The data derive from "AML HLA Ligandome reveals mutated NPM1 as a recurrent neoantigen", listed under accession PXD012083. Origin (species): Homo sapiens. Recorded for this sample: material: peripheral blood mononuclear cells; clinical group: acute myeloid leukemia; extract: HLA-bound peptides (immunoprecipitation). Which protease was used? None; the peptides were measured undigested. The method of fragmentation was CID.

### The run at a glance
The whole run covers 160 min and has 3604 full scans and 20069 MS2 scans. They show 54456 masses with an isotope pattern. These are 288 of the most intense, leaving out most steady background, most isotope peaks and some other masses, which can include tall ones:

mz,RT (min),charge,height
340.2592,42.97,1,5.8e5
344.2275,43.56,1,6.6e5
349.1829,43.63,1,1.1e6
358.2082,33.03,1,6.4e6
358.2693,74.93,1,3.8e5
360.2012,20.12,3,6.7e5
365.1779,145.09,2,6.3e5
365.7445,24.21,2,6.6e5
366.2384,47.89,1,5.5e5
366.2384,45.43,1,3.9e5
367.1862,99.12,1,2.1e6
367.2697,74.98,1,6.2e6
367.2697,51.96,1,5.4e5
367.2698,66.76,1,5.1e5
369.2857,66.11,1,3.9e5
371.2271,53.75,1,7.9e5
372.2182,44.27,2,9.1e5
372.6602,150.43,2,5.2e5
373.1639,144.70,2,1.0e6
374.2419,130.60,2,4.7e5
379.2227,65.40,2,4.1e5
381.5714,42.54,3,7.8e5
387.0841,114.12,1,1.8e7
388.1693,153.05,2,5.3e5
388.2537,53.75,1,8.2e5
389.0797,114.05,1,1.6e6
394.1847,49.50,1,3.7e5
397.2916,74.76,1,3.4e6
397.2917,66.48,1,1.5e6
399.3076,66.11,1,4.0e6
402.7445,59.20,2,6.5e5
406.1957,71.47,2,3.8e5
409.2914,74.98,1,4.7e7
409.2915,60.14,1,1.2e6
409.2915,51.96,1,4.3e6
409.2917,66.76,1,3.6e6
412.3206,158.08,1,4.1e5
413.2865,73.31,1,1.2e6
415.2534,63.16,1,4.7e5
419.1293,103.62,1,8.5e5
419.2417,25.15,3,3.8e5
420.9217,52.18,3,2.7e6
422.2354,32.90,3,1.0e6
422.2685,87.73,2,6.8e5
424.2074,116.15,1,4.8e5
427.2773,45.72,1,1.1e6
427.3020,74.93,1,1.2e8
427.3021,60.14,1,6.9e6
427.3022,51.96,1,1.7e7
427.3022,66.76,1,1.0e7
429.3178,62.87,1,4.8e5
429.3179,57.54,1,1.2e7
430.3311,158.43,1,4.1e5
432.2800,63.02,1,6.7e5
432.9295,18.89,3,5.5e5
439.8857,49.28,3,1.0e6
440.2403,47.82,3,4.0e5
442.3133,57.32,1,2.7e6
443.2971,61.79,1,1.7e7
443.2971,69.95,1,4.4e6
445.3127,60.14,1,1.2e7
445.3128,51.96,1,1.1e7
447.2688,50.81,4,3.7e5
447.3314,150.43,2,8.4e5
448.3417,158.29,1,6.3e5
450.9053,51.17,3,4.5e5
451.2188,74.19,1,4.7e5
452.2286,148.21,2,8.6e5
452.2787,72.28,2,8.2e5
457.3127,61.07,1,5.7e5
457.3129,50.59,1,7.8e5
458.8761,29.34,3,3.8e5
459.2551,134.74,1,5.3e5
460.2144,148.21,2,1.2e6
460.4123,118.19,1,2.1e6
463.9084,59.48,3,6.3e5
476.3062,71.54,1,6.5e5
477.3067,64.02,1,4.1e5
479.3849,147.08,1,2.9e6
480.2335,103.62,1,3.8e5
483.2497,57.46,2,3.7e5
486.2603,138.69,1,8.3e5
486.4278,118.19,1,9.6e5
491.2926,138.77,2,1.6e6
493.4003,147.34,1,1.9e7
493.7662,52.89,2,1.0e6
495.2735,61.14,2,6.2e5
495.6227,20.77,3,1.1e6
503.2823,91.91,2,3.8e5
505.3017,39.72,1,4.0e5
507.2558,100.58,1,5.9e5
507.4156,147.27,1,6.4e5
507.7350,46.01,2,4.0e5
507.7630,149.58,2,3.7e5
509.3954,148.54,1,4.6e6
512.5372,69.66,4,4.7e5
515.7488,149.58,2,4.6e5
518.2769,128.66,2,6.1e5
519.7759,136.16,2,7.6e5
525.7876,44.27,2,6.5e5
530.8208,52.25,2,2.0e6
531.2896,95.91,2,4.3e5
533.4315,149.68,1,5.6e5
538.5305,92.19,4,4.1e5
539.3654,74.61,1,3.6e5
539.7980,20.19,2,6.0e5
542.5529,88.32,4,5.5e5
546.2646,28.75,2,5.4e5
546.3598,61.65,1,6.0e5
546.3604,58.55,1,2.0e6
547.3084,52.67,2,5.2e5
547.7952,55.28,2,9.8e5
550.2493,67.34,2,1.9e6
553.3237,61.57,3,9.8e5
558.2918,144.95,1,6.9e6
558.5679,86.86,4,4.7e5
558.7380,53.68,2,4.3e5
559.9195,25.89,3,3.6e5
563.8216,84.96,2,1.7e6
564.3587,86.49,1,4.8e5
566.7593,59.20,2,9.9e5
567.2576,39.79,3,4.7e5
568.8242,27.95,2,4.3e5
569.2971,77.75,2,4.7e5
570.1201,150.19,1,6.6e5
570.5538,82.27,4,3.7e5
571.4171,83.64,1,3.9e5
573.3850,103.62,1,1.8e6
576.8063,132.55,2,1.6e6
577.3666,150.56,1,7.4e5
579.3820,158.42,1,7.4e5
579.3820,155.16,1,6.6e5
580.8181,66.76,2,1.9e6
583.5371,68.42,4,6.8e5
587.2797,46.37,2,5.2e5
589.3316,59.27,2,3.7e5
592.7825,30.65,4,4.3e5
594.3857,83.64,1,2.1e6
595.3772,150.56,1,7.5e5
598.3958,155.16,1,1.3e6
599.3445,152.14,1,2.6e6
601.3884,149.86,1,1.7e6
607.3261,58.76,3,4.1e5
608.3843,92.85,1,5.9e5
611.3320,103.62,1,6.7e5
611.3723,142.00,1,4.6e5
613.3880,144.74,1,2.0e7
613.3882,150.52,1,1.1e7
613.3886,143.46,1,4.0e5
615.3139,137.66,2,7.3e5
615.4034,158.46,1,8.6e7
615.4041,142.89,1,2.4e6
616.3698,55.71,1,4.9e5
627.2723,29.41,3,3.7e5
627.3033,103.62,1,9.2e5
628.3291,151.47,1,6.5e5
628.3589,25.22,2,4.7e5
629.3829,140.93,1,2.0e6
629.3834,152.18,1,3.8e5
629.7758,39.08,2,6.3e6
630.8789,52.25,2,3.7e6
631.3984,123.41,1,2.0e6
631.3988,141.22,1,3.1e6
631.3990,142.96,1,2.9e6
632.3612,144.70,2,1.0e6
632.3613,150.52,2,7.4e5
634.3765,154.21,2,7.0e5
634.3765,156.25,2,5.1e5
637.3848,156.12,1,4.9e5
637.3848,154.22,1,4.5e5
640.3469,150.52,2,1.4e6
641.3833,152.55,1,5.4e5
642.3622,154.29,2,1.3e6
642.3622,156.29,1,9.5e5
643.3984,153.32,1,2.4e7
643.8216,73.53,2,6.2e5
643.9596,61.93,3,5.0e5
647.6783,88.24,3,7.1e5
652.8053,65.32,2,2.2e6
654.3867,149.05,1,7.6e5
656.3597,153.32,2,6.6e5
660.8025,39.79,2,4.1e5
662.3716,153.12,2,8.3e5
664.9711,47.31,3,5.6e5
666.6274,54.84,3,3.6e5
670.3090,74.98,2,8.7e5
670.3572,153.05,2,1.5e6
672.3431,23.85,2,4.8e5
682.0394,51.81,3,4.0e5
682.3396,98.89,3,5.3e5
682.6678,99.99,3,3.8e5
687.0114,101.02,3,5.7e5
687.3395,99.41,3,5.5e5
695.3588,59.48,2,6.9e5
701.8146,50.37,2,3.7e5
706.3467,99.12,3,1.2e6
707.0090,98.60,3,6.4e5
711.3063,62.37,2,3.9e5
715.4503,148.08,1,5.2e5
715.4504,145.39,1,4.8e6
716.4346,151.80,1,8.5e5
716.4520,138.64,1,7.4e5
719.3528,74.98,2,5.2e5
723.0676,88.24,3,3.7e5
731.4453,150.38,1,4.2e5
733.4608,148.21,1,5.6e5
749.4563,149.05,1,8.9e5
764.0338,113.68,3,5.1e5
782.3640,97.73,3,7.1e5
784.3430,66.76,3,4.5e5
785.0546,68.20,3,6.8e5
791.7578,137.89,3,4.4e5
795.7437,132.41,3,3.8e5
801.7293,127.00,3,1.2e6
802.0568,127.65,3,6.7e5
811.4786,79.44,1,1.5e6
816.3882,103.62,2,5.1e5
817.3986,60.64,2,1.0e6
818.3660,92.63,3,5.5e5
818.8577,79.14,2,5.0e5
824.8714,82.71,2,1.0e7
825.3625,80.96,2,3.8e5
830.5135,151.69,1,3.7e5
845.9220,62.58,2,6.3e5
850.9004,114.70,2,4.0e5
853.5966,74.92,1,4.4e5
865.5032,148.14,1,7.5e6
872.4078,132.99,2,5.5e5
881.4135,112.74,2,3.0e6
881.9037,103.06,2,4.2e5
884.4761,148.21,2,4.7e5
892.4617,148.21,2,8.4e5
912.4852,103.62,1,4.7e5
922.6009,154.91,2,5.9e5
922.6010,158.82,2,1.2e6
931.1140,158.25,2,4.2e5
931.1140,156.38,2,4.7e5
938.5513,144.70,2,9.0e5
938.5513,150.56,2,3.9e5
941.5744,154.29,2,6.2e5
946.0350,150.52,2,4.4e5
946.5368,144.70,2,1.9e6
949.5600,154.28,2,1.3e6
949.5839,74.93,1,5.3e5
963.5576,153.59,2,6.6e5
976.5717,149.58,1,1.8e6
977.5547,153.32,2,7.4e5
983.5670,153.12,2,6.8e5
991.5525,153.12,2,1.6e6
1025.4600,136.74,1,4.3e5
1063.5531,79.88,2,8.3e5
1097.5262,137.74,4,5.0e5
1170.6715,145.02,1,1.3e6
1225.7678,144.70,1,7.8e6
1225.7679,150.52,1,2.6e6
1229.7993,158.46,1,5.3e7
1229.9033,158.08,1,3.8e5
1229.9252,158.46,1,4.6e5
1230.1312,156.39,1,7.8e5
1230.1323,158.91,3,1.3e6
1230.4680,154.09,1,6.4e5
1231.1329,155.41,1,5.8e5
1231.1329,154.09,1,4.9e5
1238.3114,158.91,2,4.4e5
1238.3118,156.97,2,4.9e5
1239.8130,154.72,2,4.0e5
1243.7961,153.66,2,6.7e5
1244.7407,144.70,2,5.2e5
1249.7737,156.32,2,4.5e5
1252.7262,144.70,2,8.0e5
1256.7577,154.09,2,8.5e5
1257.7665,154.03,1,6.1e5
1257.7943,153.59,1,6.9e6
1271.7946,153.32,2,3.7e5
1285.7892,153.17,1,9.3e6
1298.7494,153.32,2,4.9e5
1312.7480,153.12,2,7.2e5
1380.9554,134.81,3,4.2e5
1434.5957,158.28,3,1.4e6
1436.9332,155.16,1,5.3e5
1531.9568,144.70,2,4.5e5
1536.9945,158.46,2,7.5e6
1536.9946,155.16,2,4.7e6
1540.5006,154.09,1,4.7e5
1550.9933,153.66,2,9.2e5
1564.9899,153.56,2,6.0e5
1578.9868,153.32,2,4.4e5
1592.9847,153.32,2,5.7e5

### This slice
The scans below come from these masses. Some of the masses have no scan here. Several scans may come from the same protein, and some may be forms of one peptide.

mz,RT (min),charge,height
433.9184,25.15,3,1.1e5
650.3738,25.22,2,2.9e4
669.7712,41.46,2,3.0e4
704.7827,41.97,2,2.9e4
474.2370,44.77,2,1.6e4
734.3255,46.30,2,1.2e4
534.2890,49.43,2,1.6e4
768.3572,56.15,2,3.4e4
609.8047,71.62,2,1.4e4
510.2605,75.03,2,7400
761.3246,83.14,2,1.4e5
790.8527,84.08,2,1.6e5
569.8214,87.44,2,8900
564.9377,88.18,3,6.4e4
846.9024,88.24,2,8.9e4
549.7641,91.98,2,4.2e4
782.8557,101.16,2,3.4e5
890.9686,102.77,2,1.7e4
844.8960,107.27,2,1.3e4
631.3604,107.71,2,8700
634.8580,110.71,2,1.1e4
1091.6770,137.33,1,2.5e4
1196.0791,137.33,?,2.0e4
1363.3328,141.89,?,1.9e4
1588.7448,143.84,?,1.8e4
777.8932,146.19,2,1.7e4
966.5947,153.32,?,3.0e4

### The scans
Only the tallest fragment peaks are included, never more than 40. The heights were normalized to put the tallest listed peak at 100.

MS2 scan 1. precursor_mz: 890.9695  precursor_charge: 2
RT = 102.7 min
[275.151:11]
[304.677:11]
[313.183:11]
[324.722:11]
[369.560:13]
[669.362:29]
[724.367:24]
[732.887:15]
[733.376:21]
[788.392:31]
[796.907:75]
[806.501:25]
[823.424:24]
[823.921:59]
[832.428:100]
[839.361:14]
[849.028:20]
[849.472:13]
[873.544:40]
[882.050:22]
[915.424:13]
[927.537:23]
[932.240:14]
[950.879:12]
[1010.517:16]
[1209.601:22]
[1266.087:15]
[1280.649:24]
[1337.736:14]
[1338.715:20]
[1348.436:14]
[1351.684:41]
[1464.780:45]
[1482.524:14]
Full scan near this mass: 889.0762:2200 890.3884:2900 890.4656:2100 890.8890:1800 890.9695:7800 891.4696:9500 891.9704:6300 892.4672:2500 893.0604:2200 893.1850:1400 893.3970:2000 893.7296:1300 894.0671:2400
Fragment annotation:
ion	m/z
y(9)+	927.54
y(13)+	1337.74
y(13)++	669.36
b(9)+	1010.52
b(11)+	1209.60
b(12)+	1280.65
b(13)+	1351.68
b(14)+	1464.78
b(14)++	732.89
b(15)++	796.91
b(16)++	832.43
b(14)-NH3++	724.37
b(15)-NH3++	788.39
b(16)-H2O++	823.42
b(16)-NH3++	823.92
First choice: TDNLPNQARAQAALQAV - firm
Source protein: Polypyrimidine tract-binding protein 3 (PTBP3, O95758)

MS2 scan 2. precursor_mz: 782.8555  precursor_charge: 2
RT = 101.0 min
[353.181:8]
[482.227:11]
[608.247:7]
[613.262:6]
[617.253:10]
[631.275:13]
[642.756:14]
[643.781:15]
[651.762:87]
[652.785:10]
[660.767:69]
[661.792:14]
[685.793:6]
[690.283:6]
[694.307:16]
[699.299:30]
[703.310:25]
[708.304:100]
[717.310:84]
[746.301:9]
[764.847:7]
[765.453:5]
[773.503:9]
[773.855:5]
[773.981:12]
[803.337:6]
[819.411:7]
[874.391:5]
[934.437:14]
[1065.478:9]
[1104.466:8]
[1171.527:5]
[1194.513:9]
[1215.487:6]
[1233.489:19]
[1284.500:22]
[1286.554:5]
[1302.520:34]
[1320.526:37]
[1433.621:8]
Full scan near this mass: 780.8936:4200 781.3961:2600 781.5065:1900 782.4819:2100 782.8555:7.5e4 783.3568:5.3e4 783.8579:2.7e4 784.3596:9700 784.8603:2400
Fragment annotation:
ion	m/z
y(7)+	819.41
y(8)+	934.44
y(9)+	1065.48
y(10)+	1194.51
y(11)++	661.79
b(5)+	631.28
b(6)+	746.30
b(7)+	874.39
b(9)+	1104.47
b(10)+	1233.49
b(10)++	617.25
b(11)+	1320.53
b(11)++	660.77
b(12)+	1433.62
b(12)++	717.31
y(11)-H2O++	652.79
b(3)-H2O+	353.18
b(4)-H2O+	482.23
b(5)-H2O+	613.26
b(10)-H2O+	1215.49
b(10)-H2O++	608.25
b(11)-H2O+	1302.52
b(11)-H2O++	651.76
b(12)-H2O++	708.30
precursor-H2O++	773.86
First choice: ELQEMDKDDESLI - firm
Source protein: Rho GDP-dissociation inhibitor 2 (ARHGDIB, P52566)

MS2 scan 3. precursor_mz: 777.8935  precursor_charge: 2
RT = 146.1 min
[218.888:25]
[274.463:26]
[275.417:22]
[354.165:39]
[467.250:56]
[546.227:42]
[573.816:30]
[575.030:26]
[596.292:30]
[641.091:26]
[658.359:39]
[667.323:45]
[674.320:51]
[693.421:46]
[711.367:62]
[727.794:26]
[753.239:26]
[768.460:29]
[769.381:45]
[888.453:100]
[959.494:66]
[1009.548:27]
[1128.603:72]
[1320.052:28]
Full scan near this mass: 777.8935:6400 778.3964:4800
Fragment annotation:
ion	m/z
y(4)+	546.23
y(5)+	674.32
y(7)+	888.45
y(8)+	959.49
b(3)+	354.17
b(4)+	467.25
b(5)+	596.29
b(6)+	667.32
b(9)+	1009.55
b(10)++	573.82
b(12)++	711.37
b(10)-H2O+	1128.60
precursor-NH3++	769.38
First choice: (-17.03)-QELLEALTKHFQD - firm
Source protein: X-ray repair cross-complementing protein 6 (XRCC6, P12956)

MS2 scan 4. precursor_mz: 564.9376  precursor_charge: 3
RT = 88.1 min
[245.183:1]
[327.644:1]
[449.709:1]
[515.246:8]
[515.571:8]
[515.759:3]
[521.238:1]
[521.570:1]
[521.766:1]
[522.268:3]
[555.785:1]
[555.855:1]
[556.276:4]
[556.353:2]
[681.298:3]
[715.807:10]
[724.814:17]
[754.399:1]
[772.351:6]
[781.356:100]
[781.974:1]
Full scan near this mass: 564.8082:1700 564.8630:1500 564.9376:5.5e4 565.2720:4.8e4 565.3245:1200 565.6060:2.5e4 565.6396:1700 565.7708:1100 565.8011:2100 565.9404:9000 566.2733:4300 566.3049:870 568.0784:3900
Compared with scan 2, this peptide measures about 128.09 Da heavier. Moved by the same mass, divided by the ion's charge: scan 2's b(10)++ to 681.30 (b(11)++ here), b(11)++ to 724.81 (b(12)++ here), b(12)++ to 781.36 (b(13)++ here).
Fragment annotation:
ion	m/z
y(2)+	245.18
b(11)++	681.30
b(12)++	724.81
b(13)++	781.36
b(12)-H2O++	715.81
b(13)-H2O++	772.35
First choice: KELQEMDKDDESLI - tentative
Source protein: Rho GDP-dissociation inhibitor 2 (ARHGDIB, P52566), if the peptide is right

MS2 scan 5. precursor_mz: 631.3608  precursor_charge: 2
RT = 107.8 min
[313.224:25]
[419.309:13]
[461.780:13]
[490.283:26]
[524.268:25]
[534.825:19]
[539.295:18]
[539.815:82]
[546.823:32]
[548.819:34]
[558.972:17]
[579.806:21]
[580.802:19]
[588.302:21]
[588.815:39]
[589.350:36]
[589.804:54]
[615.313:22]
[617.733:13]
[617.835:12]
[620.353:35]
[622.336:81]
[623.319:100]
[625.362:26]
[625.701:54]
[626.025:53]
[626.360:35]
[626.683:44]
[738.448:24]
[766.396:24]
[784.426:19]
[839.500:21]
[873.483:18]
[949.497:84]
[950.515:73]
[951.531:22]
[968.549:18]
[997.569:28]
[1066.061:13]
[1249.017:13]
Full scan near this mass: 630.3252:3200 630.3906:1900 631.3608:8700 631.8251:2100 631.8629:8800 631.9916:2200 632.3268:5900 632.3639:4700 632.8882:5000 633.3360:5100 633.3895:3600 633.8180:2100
Fragment annotation:
ion	m/z
y(5)+	524.27
y(9)+	949.50
y(10)++	539.30
b(3)+	313.22
b(6)+	625.36
b(7)+	738.45
b(8)+	839.50
b(10)+	997.57
b(11)++	548.82
b(10)-H2O++	490.28
b(11)-H2O++	539.82
First choice: ALKPSQITGTVF - firm
Source protein: Formin-like protein 1 (FMNL1, O95466)

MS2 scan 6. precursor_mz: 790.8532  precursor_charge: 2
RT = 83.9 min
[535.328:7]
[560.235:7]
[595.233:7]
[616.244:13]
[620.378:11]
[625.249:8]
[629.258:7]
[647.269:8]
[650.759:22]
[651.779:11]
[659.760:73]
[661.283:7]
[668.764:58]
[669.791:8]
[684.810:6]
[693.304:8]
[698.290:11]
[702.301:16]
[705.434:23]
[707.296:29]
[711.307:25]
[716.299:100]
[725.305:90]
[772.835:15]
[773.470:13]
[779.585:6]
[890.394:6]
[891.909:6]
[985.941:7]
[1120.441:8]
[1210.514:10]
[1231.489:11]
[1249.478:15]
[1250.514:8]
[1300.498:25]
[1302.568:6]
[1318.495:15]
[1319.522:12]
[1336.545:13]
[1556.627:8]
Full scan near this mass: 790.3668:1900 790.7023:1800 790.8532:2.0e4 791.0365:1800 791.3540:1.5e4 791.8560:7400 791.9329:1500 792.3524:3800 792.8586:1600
Against scan 2, this peptide measures about 16.00 Da heavier. Shifted by that mass, divided by the ion's charge: scan 2's b(5)+ to 647.27, b(7)+ to 890.39, b(9)+ to 1120.44, b(10)+ to 1249.48, b(10)++ to 625.25.
Fragment annotation:
ion	m/z
y(10)+	1210.51
y(11)++	669.79
b(5)+	647.27
b(7)+	890.39
b(9)+	1120.44
b(10)+	1249.48
b(10)++	625.25
b(11)++	668.76
b(12)++	725.31
y(11)-NH3++	661.28
b(5)-H2O+	629.26
b(10)-H2O+	1231.49
b(10)-H2O++	616.24
b(11)-H2O+	1318.50
b(11)-H2O++	659.76
b(12)-H2O++	716.30
First choice: ELQEM(+15.99)DKDDESLI - firm
Source protein: Rho GDP-dissociation inhibitor 2 (ARHGDIB, P52566)

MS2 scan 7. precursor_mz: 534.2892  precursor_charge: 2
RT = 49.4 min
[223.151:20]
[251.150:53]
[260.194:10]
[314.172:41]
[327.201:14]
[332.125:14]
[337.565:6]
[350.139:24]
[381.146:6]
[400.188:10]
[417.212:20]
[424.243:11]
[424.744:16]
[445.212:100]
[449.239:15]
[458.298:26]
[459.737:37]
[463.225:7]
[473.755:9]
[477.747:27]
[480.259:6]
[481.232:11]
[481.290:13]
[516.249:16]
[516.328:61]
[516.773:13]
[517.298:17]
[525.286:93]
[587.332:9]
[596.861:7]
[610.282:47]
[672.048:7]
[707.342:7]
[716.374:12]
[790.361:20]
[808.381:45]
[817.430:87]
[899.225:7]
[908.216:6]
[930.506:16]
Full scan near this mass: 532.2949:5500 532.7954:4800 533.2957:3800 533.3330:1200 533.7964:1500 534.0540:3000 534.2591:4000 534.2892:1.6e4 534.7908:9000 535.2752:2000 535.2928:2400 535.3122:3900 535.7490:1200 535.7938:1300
Fragment annotation:
ion	m/z
y(2)+	260.19
y(4)+	458.30
y(5)+	587.33
y(6)+	716.37
y(7)+	817.43
y(8)+	930.51
b(2)+	251.15
b(4)+	481.23
b(5)+	610.28
b(6)+	707.34
b(7)+	808.38
b(4)-H2O+	463.23
b(7)-H2O+	790.36
b(8)-H2O++	459.74
precursor-H2O++	525.29
internal-PTK	327.20
First choice: HLTEEPTKL - firm
Source protein: Activity-dependent neuroprotector homeobox protein (ADNP, Q9H2P0)

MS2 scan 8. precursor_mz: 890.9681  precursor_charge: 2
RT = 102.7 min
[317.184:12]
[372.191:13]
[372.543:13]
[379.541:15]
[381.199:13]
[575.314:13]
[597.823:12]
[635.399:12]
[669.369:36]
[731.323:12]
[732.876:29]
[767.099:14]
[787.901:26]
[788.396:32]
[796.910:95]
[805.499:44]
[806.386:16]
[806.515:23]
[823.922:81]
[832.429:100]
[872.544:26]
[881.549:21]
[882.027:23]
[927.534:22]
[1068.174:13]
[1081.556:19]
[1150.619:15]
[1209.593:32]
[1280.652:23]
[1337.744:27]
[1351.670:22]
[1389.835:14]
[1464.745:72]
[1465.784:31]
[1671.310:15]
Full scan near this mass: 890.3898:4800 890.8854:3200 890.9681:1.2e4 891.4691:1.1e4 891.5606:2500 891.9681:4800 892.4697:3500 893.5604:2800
Same precursor as scan 1 and at about the same time. Shared peaks include scan 1's b(12)+, b(13)+, b(14)++, b(15)++, b(16)++, y(9)+, y(13)+ and y(13)++.
Fragment annotation:
ion	m/z
y(3)+	317.18
y(9)+	927.53
y(13)+	1337.74
y(13)++	669.37
b(10)+	1081.56
b(11)+	1209.59
b(12)+	1280.65
b(13)+	1351.67
b(14)+	1464.75
b(14)++	732.88
b(15)++	796.91
b(16)++	832.43
b(15)-H2O++	787.90
b(15)-NH3++	788.40
b(16)-NH3++	823.92
First choice: TDNLPNQARAQAALQAV - firm
Source protein: Polypyrimidine tract-binding protein 3 (PTBP3, O95758)

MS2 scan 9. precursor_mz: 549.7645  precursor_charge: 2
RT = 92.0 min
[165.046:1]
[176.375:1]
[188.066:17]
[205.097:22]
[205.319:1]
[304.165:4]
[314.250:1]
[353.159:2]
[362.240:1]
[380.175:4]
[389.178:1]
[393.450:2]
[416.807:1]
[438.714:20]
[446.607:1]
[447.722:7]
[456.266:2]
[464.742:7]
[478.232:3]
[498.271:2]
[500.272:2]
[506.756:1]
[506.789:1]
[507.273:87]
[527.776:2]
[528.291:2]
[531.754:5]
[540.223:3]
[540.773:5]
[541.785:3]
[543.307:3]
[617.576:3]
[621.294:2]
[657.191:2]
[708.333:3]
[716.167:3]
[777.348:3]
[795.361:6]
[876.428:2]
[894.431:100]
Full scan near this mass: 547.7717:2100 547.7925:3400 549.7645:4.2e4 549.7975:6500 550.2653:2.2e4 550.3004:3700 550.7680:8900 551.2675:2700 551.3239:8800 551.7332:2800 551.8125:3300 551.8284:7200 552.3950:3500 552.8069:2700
Fragment annotation:
ion	m/z
y(1)+	205.10
y(2)+	304.17
y(4)+	478.23
b(5)+	621.29
b(6)+	708.33
b(7)+	795.36
b(8)+	894.43
b(8)++	447.72
b(7)-H2O+	777.35
b(7)-H2O++	389.18
b(8)-H2O+	876.43
b(8)-H2O++	438.71
First choice: RTFSESSVW - fair

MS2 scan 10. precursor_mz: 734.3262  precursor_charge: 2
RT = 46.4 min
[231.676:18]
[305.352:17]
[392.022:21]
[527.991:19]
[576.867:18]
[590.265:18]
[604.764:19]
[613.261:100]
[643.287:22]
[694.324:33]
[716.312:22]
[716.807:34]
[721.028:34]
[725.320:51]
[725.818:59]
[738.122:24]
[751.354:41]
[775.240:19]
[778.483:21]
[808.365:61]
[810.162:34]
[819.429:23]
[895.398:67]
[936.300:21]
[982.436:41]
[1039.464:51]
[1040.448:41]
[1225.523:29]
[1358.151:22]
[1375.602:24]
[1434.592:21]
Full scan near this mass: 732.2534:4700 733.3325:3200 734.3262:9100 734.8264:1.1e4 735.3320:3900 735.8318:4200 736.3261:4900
Fragment annotation:
ion	m/z
y(8)+	694.32
y(9)+	751.35
y(10)+	808.37
y(11)+	895.40
y(12)+	982.44
y(13)+	1039.46
y(15)+	1225.52
y(15)++	613.26
precursor-H2O++	725.32
precursor-NH3++	725.82
First choice: LEGEGSSGGGGRGGGSF - good
Source protein: Keratin, type I cytoskeletal 10 (KRT10, P13645) (or a close relative), a common contaminant

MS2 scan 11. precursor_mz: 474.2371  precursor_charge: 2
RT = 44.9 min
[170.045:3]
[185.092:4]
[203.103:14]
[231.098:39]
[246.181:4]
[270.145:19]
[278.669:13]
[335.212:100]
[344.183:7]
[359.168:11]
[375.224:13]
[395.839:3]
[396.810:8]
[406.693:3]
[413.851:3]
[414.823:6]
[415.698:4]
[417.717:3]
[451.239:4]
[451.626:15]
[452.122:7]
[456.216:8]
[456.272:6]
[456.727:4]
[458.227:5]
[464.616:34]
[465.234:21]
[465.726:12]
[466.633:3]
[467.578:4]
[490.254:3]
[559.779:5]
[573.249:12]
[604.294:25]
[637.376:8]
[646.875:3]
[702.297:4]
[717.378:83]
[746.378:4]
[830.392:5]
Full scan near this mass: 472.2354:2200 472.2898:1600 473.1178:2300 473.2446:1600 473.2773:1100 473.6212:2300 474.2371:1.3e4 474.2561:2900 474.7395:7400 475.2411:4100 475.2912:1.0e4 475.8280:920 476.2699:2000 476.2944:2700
Fragment annotation:
ion	m/z
y(2)+	246.18
y(3)+	375.22
y(4)+	490.25
y(5)+	604.29
y(6)+	717.38
b(2)+	231.10
b(3)+	344.18
b(4)+	458.23
b(5)+	573.25
b(6)+	702.30
b(7)+	830.39
b(7)++	415.70
b(7)-H2O++	406.69
a(2)+	203.10
precursor-H2O++	465.23
precursor-NH3++	465.73
First choice: TELNDEKV - firm
Source protein: Formin-like protein 1 (FMNL1, O95466)

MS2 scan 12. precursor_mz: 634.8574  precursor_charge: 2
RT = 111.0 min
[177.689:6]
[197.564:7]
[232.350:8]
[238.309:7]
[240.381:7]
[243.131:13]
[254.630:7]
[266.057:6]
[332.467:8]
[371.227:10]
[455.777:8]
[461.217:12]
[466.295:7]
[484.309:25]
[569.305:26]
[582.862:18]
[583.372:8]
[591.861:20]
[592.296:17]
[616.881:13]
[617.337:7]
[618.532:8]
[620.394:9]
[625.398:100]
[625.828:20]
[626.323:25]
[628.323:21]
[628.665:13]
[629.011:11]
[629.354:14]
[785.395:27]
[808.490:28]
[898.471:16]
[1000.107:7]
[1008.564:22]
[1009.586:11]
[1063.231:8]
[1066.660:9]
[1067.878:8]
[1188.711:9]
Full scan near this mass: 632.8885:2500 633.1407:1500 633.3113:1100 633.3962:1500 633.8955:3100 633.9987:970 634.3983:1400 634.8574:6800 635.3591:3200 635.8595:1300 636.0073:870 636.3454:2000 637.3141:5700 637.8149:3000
Fragment annotation:
ion	m/z
y(4)+	461.22
y(7)+	785.40
y(8)+	898.47
b(2)+	243.13
b(3)+	371.23
b(4)+	484.31
b(7)+	808.49
b(9)+	1008.56
b(10)++	569.31
b(4)-H2O+	466.30
First choice: LEKLPQVAEEI - firm
Source protein: Flotillin-1 (FLOT1, O75955)

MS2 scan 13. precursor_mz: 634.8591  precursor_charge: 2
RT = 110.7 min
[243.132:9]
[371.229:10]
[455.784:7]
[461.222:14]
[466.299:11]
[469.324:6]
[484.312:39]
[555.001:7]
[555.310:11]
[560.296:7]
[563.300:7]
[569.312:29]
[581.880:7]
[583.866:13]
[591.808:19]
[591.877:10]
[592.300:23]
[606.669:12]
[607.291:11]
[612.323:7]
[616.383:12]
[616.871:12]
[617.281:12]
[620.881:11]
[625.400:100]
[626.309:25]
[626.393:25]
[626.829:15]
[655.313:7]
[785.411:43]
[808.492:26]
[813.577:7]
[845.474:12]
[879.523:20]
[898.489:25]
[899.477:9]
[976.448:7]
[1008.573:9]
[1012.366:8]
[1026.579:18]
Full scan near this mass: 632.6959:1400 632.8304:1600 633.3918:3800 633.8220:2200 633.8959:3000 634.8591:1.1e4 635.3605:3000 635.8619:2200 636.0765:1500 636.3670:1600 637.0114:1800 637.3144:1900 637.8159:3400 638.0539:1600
Same precursor as scan 12 and at about the same time. The peaks in common include that scan's b(3)+, b(4)+, b(7)+, b(9)+, b(10)++, y(4)+, y(7)+ and y(8)+.
Fragment annotation:
ion	m/z
y(4)+	461.22
y(5)+	560.30
y(7)+	785.41
y(8)+	898.49
y(9)+	1026.58
b(2)+	243.13
b(3)+	371.23
b(4)+	484.31
b(7)+	808.49
b(8)+	879.52
b(9)+	1008.57
b(10)++	569.31
b(4)-H2O+	466.30
First choice: LEKLPQVAEEI - firm
Source protein: Flotillin-1 (FLOT1, O75955)

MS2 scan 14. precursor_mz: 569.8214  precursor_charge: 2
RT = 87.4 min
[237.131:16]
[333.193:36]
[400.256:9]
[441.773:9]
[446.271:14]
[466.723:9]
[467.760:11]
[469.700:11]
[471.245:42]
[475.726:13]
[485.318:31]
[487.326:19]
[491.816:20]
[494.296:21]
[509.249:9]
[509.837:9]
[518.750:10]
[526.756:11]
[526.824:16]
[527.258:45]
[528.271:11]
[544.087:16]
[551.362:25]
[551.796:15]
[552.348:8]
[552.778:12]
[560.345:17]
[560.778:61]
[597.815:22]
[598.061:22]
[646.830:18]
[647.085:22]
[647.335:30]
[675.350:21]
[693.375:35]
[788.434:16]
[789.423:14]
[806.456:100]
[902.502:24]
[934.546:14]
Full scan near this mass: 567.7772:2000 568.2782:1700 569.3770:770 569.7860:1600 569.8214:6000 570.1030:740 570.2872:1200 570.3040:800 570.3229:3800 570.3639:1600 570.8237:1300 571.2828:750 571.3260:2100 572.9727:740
Fragment annotation:
ion	m/z
y(2)+	333.19
y(3)+	446.27
y(7)+	902.50
b(2)+	237.13
b(6)+	693.38
b(7)+	806.46
b(8)+	934.55
b(6)-H2O+	675.35
b(7)-H2O+	788.43
b(7)-NH3+	789.42
First choice: HVQNTIIKW - good
Source protein: Caspase recruitment domain-containing protein 16 (CARD16, Q5EG05)

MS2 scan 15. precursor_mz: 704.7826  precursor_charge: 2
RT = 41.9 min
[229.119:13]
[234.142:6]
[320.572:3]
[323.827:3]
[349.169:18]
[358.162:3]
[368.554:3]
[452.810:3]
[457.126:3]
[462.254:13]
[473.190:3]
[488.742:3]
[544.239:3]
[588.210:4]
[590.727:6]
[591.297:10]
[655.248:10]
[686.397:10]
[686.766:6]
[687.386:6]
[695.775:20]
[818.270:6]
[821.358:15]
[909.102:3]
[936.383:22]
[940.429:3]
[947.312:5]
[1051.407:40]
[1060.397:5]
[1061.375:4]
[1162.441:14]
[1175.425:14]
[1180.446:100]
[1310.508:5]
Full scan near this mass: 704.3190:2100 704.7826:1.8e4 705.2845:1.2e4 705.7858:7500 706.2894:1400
Fragment annotation:
ion	m/z
y(2)+	234.14
y(3)+	349.17
y(4)+	462.25
y(5)+	591.30
y(7)+	821.36
y(8)+	936.38
y(9)+	1051.41
y(10)+	1180.45
y(10)++	590.73
y(11)++	655.25
b(2)+	229.12
b(3)+	358.16
b(4)+	473.19
b(5)+	588.21
b(7)+	818.27
b(8)+	947.31
b(9)+	1060.40
b(10)+	1175.43
y(10)-H2O+	1162.44
precursor-H2O++	695.78
First choice: VEEDDDDELDSK - firm
Source protein: Rho GDP-dissociation inhibitor 2 (ARHGDIB, P52566)

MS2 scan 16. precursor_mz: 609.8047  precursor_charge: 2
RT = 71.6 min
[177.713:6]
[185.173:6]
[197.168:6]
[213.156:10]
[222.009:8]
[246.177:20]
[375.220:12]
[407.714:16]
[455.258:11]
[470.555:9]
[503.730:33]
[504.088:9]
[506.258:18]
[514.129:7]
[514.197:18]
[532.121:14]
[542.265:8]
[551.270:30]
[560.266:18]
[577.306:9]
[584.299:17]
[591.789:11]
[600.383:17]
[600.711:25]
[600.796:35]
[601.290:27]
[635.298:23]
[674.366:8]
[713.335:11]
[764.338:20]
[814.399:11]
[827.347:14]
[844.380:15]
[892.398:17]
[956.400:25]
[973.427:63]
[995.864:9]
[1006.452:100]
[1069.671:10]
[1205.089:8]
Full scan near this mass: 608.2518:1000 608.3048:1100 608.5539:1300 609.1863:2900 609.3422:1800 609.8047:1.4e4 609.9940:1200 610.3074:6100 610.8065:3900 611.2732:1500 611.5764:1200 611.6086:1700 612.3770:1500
Fragment annotation:
ion	m/z
y(2)+	246.18
y(3)+	375.22
y(4)+	506.26
y(5)+	635.30
y(6)+	764.34
y(7)+	892.40
y(8)+	1006.45
y(8)++	503.73
y(9)++	560.27
b(2)+	213.16
b(4)+	455.26
b(5)+	584.30
b(6)+	713.34
b(7)+	844.38
b(8)+	973.43
b(9)++	551.27
b(7)-NH3+	827.35
b(8)-NH3+	956.40
b(9)-H2O++	542.27
precursor-H2O++	600.80
precursor-NH3++	601.29
First choice: VLNQEEMEKV - firm
Source protein: Caspase recruitment domain-containing protein 16 (CARD16, Q5EG05)

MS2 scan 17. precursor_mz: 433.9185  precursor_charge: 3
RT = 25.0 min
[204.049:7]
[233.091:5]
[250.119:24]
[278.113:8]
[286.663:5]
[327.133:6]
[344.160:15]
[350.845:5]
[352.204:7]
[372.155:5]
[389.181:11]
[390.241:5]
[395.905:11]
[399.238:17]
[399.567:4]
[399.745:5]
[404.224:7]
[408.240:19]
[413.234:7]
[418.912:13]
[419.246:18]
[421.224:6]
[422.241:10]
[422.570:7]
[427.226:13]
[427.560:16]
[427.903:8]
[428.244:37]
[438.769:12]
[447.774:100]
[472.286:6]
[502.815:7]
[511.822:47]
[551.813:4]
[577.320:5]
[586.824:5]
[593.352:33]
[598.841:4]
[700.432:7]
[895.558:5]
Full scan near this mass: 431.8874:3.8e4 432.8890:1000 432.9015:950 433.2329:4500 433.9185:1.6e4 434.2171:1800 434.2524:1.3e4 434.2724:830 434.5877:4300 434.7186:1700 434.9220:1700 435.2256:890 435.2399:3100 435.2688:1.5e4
Fragment annotation:
ion	m/z
y(6)+	700.43
y(8)++	447.77
y(9)++	511.82
y(10)++	593.35
y(10)+++	395.91
b(2)+	278.11
b(10)++	577.32
y(7)-H2O++	390.24
y(8)-H2O++	438.77
y(9)-H2O++	502.82
b(3)-NH3+	389.18
a(2)+	250.12
precursor-NH3+++	428.24
First choice: NYKPPPQKSLK - firm
Source protein: Rho GDP-dissociation inhibitor 2 (ARHGDIB, P52566)

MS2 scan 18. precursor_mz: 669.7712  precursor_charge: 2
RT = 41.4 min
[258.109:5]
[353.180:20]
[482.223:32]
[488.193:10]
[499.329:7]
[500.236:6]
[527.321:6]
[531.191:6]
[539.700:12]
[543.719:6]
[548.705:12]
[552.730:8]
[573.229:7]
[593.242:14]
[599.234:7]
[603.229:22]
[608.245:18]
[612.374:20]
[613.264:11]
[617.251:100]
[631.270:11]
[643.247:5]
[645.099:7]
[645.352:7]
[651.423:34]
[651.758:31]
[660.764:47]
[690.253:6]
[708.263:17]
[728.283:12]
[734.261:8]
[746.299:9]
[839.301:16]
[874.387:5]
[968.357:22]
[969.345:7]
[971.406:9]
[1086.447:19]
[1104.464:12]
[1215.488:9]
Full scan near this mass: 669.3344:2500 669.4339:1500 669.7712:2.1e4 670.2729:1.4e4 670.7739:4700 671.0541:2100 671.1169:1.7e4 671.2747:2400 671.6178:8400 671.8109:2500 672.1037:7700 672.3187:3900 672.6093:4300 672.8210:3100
Compared with scan 2, this peptide measures about 226.17 Da lighter. Shared peaks include that scan's b(5)+, b(6)+, b(7)+, b(9)+ and b(10)++. Moved by the same mass, divided by the ion's charge: that scan's y(7)+ to 593.24 (y(5)+ here), y(8)+ to 708.26 (y(6)+ here), y(9)+ to 839.30 (y(7)+ here), y(10)+ to 968.36 (y(8)+ here), y(11)++ to 548.71 (y(9)++ here).
Fragment annotation:
ion	m/z
y(5)+	593.24
y(6)+	708.26
y(7)+	839.30
y(8)+	968.36
y(9)++	548.71
b(4)+	500.24
b(5)+	631.27
b(6)+	746.30
b(7)+	874.39
b(9)+	1104.46
b(9)++	552.73
b(10)++	617.25
y(6)-H2O+	690.25
y(9)-H2O++	539.70
b(3)-H2O+	353.18
b(4)-H2O+	482.22
b(5)-H2O+	613.26
b(6)-H2O+	728.28
b(8)-H2O+	971.41
b(9)-H2O+	1086.45
b(9)-H2O++	543.72
b(10)-H2O+	1215.49
b(10)-H2O++	608.25
precursor-H2O++	660.76
internal-QE	258.11
First choice: ELQEMDKDDES - firm
Source protein: Rho GDP-dissociation inhibitor 2 (ARHGDIB, P52566)

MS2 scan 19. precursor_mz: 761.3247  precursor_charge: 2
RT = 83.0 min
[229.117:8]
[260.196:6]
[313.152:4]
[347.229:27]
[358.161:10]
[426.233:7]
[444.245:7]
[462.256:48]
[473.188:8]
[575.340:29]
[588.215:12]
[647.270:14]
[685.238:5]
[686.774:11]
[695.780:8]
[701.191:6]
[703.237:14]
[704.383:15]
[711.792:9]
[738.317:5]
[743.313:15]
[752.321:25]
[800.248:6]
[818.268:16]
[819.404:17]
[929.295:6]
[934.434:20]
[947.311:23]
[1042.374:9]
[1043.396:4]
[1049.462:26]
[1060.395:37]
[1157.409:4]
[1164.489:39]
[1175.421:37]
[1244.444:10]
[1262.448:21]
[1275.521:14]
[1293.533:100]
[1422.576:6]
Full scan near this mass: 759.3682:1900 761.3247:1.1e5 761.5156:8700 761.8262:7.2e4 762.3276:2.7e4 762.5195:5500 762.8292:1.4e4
Compared with scan 15, this peptide measures about 113.08 Da heavier. The peaks in common include scan 15's b(2)+, b(3)+, b(4)+, b(5)+, b(7)+, b(8)+, b(9)+ and b(10)+. Moved by the same mass: scan 15's y(2)+ to 347.23 (y(3)+ here), y(3)+ to 462.26 (y(4)+ here), y(4)+ to 575.34 (y(5)+ here), y(5)+ to 704.38 (y(6)+ here), y(7)+ to 934.43 (y(8)+ here).
Fragment annotation:
ion	m/z
y(2)+	260.20
y(3)+	347.23
y(4)+	462.26
y(5)+	575.34
y(6)+	704.38
y(7)+	819.40
y(8)+	934.43
y(9)+	1049.46
y(10)+	1164.49
y(11)+	1293.53
y(11)++	647.27
y(12)+	1422.58
y(12)++	711.79
b(2)+	229.12
b(3)+	358.16
b(4)+	473.19
b(5)+	588.22
b(6)+	703.24
b(7)+	818.27
b(8)+	947.31
b(9)+	1060.40
b(10)+	1175.42
b(11)+	1262.45
b(12)++	695.78
y(4)-H2O+	444.25
y(11)-H2O+	1275.52
b(8)-H2O+	929.30
b(10)-H2O+	1157.41
b(11)-H2O+	1244.44
b(12)-H2O++	686.77
precursor-H2O++	752.32
First choice: VEEDDDDELDSKL - firm
Source protein: Rho GDP-dissociation inhibitor 2 (ARHGDIB, P52566)

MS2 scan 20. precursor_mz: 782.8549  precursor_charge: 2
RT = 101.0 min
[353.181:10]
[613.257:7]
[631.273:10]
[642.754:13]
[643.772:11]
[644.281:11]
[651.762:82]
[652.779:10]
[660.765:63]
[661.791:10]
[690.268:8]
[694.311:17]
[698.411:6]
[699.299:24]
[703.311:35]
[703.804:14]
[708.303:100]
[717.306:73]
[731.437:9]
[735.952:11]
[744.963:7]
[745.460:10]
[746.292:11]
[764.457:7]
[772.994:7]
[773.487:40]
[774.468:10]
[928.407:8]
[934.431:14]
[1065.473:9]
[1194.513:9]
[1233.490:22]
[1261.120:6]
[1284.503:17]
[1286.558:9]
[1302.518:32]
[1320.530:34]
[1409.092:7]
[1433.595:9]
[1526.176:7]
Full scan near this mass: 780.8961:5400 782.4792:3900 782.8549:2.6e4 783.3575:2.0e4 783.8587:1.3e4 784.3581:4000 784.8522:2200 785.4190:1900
Same precursor as scan 2 and at about the same time. The peaks in common include that scan's b(11)+, b(11)++, b(12)+, b(12)++, y(8)+, y(9)+, y(10)+ and y(11)++.
Fragment annotation:
ion	m/z
y(8)+	934.43
y(9)+	1065.47
y(10)+	1194.51
y(11)++	661.79
b(5)+	631.27
b(10)+	1233.49
b(11)+	1320.53
b(11)++	660.77
b(12)+	1433.60
b(12)++	717.31
y(11)-H2O++	652.78
b(3)-H2O+	353.18
b(5)-H2O+	613.26
b(11)-H2O+	1302.52
b(11)-H2O++	651.76
b(12)-H2O++	708.30
First choice: ELQEMDKDDESLI - firm
Source protein: Rho GDP-dissociation inhibitor 2 (ARHGDIB, P52566)

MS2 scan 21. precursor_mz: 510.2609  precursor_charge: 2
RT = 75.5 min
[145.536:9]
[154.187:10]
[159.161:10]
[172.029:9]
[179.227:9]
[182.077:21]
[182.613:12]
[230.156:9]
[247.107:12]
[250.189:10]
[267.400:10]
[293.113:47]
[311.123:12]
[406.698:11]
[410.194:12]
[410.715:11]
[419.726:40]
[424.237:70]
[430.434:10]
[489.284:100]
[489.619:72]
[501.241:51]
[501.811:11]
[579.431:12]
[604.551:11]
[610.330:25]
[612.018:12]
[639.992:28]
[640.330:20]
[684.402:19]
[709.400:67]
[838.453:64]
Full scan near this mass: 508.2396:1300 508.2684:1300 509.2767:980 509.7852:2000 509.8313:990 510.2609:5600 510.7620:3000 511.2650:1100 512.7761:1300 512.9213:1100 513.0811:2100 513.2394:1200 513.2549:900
Fragment annotation:
ion	m/z
y(2)+	311.12
y(3)+	410.19
y(7)++	424.24
b(6)+	610.33
b(7)+	709.40
b(8)+	838.45
b(8)++	419.73
y(2)-H2O+	293.11
b(8)-H2O++	410.72
First choice: GDPRAIVEY - good
Source protein: Serrate RNA effector molecule homolog (SRRT, Q9BXP5)

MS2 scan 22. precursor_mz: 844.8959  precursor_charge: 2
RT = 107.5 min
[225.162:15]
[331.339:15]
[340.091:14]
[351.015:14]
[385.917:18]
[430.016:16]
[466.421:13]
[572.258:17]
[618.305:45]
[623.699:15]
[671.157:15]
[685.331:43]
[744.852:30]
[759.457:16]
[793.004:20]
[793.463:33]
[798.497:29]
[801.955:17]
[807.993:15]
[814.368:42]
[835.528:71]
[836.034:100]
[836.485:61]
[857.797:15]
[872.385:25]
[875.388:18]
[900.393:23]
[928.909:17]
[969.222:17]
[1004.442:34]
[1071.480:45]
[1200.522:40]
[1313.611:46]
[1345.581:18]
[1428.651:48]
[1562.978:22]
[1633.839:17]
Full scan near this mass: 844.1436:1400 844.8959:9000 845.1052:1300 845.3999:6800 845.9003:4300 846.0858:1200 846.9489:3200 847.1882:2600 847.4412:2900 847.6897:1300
Fragment annotation:
ion	m/z
y(5)+	618.31
y(8)+	1004.44
y(12)++	744.85
b(5)+	572.26
b(6)+	685.33
b(7)+	814.37
b(9)+	1071.48
b(10)+	1200.52
b(11)+	1313.61
b(12)+	1428.65
First choice: AELEELEQEELDKN - firm
Source protein: Charged multivesicular body protein 4b (CHMP4B, Q9H444)

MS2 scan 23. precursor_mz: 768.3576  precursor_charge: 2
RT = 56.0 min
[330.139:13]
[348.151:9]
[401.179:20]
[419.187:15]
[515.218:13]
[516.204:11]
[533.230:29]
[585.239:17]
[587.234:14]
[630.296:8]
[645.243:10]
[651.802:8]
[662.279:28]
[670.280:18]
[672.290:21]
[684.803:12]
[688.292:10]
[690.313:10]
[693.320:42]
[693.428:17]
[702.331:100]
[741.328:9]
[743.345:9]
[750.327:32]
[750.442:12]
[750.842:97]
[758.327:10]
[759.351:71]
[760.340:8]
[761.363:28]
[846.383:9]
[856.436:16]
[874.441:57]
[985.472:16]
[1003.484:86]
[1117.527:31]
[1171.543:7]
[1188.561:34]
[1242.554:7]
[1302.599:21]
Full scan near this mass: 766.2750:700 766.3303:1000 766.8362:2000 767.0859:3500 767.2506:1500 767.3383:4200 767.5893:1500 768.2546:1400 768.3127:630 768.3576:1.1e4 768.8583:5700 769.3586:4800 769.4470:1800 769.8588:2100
Fragment annotation:
ion	m/z
y(3)+	348.15
y(4)+	419.19
y(5)+	533.23
y(6)+	662.28
y(8)+	846.38
y(11)++	630.30
b(5)+	690.31
b(6)+	761.36
b(7)+	874.44
b(8)+	1003.48
b(9)+	1117.53
b(10)+	1188.56
b(11)+	1302.60
b(11)++	651.80
b(12)++	702.33
y(3)-H2O+	330.14
y(4)-H2O+	401.18
y(5)-H2O+	515.22
y(5)-NH3+	516.20
y(6)-NH3+	645.24
y(7)-NH3+	758.33
y(11)-NH3+	1242.55
b(6)-H2O+	743.35
b(7)-H2O+	856.44
b(8)-H2O+	985.47
b(10)-NH3+	1171.54
b(12)-H2O++	693.32
precursor-H2O++	759.35
First choice: EFQREALENANTN - firm
Source protein: Charged multivesicular body protein 4b (CHMP4B, Q9H444)

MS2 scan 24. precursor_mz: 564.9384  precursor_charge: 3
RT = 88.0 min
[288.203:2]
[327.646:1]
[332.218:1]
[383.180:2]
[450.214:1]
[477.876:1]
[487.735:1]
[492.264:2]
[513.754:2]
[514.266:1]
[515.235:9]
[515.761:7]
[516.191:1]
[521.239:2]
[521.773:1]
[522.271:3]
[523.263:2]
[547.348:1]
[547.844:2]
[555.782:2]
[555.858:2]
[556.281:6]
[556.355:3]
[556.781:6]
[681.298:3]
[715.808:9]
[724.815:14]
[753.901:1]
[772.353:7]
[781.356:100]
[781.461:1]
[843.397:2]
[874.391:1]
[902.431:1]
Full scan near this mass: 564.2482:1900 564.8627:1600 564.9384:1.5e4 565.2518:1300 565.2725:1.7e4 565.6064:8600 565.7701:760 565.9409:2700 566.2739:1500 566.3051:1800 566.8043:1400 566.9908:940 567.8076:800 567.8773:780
Relative to scan 2, the neutral mass is about 128.10 Da heavier. Moved by the same mass, divided by the ion's charge: scan 2's b(6)+ to 874.39 (b(7)+ here), b(10)++ to 681.30 (b(11)++ here), b(11)++ to 724.82 (b(12)++ here), b(12)++ to 781.36 (b(13)++ here).
Fragment annotation:
ion	m/z
y(3)+	332.22
b(7)+	874.39
b(11)++	681.30
b(12)++	724.82
b(13)++	781.36
b(12)-H2O++	715.81
b(13)-H2O++	772.35
First choice: KELQEMDKDDESLI - good
Source protein: Rho GDP-dissociation inhibitor 2 (ARHGDIB, P52566)

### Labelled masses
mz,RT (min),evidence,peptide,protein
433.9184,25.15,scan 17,NYKPPPQKSLK,ARHGDIB
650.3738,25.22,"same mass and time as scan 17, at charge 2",NYKPPPQKSLK,ARHGDIB
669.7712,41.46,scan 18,ELQEMDKDDES,ARHGDIB
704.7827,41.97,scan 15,VEEDDDDELDSK,ARHGDIB
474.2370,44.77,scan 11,TELNDEKV,FMNL1
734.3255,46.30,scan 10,LEGEGSSGGGGRGGGSF,"KRT10 (or a close relative), a contaminant"
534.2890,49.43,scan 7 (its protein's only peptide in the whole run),HLTEEPTKL,ADNP (rests on one peptide)
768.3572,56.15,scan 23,EFQREALENANTN,CHMP4B
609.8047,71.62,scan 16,VLNQEEMEKV,CARD16
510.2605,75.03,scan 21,GDPRAIVEY,SRRT
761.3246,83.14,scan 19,VEEDDDDELDSKL,ARHGDIB
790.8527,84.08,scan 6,ELQEM(+15.99)DKDDESLI,ARHGDIB
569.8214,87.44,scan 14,HVQNTIIKW,CARD16
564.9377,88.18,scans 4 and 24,KELQEMDKDDESLI,ARHGDIB
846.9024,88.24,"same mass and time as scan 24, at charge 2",KELQEMDKDDESLI,ARHGDIB
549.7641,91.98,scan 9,RTFSESSVW (uncertain),-
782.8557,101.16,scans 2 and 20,ELQEMDKDDESLI,ARHGDIB
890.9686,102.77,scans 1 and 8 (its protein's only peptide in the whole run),TDNLPNQARAQAALQAV,PTBP3 (rests on one peptide)
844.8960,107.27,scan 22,AELEELEQEELDKN,CHMP4B
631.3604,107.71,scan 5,ALKPSQITGTVF,FMNL1
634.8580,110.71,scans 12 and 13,LEKLPQVAEEI,FLOT1
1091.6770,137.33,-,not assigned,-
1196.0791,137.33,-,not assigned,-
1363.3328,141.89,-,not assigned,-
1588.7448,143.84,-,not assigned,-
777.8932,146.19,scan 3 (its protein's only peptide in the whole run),(-17.03)-QELLEALTKHFQD,XRCC6 (rests on one peptide)
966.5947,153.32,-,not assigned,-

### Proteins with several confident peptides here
- Scans 2, 6, 15, 17, 18, 19, 20 and 24: 6 peptides of Rho GDP-dissociation inhibitor 2 (ARHGDIB, P52566). These scans cover residues 10-46 of its 201 residues. Scan 4 may belong here too.
- Scans 5 and 11: 2 peptides of Formin-like protein 1 (FMNL1, O95466). These scans cover residues 649-668 of its 1100 residues.
- Scans 14 and 16: 2 peptides of Caspase recruitment domain-containing protein 16 (CARD16, Q5EG05). These scans cover residues 34-43 and 132-140 of its 197 residues.
- Scans 22 and 23: 2 peptides of Charged multivesicular body protein 4b (CHMP4B, Q9H444). These scans cover residues 90-102 and 166-179 of its 224 residues.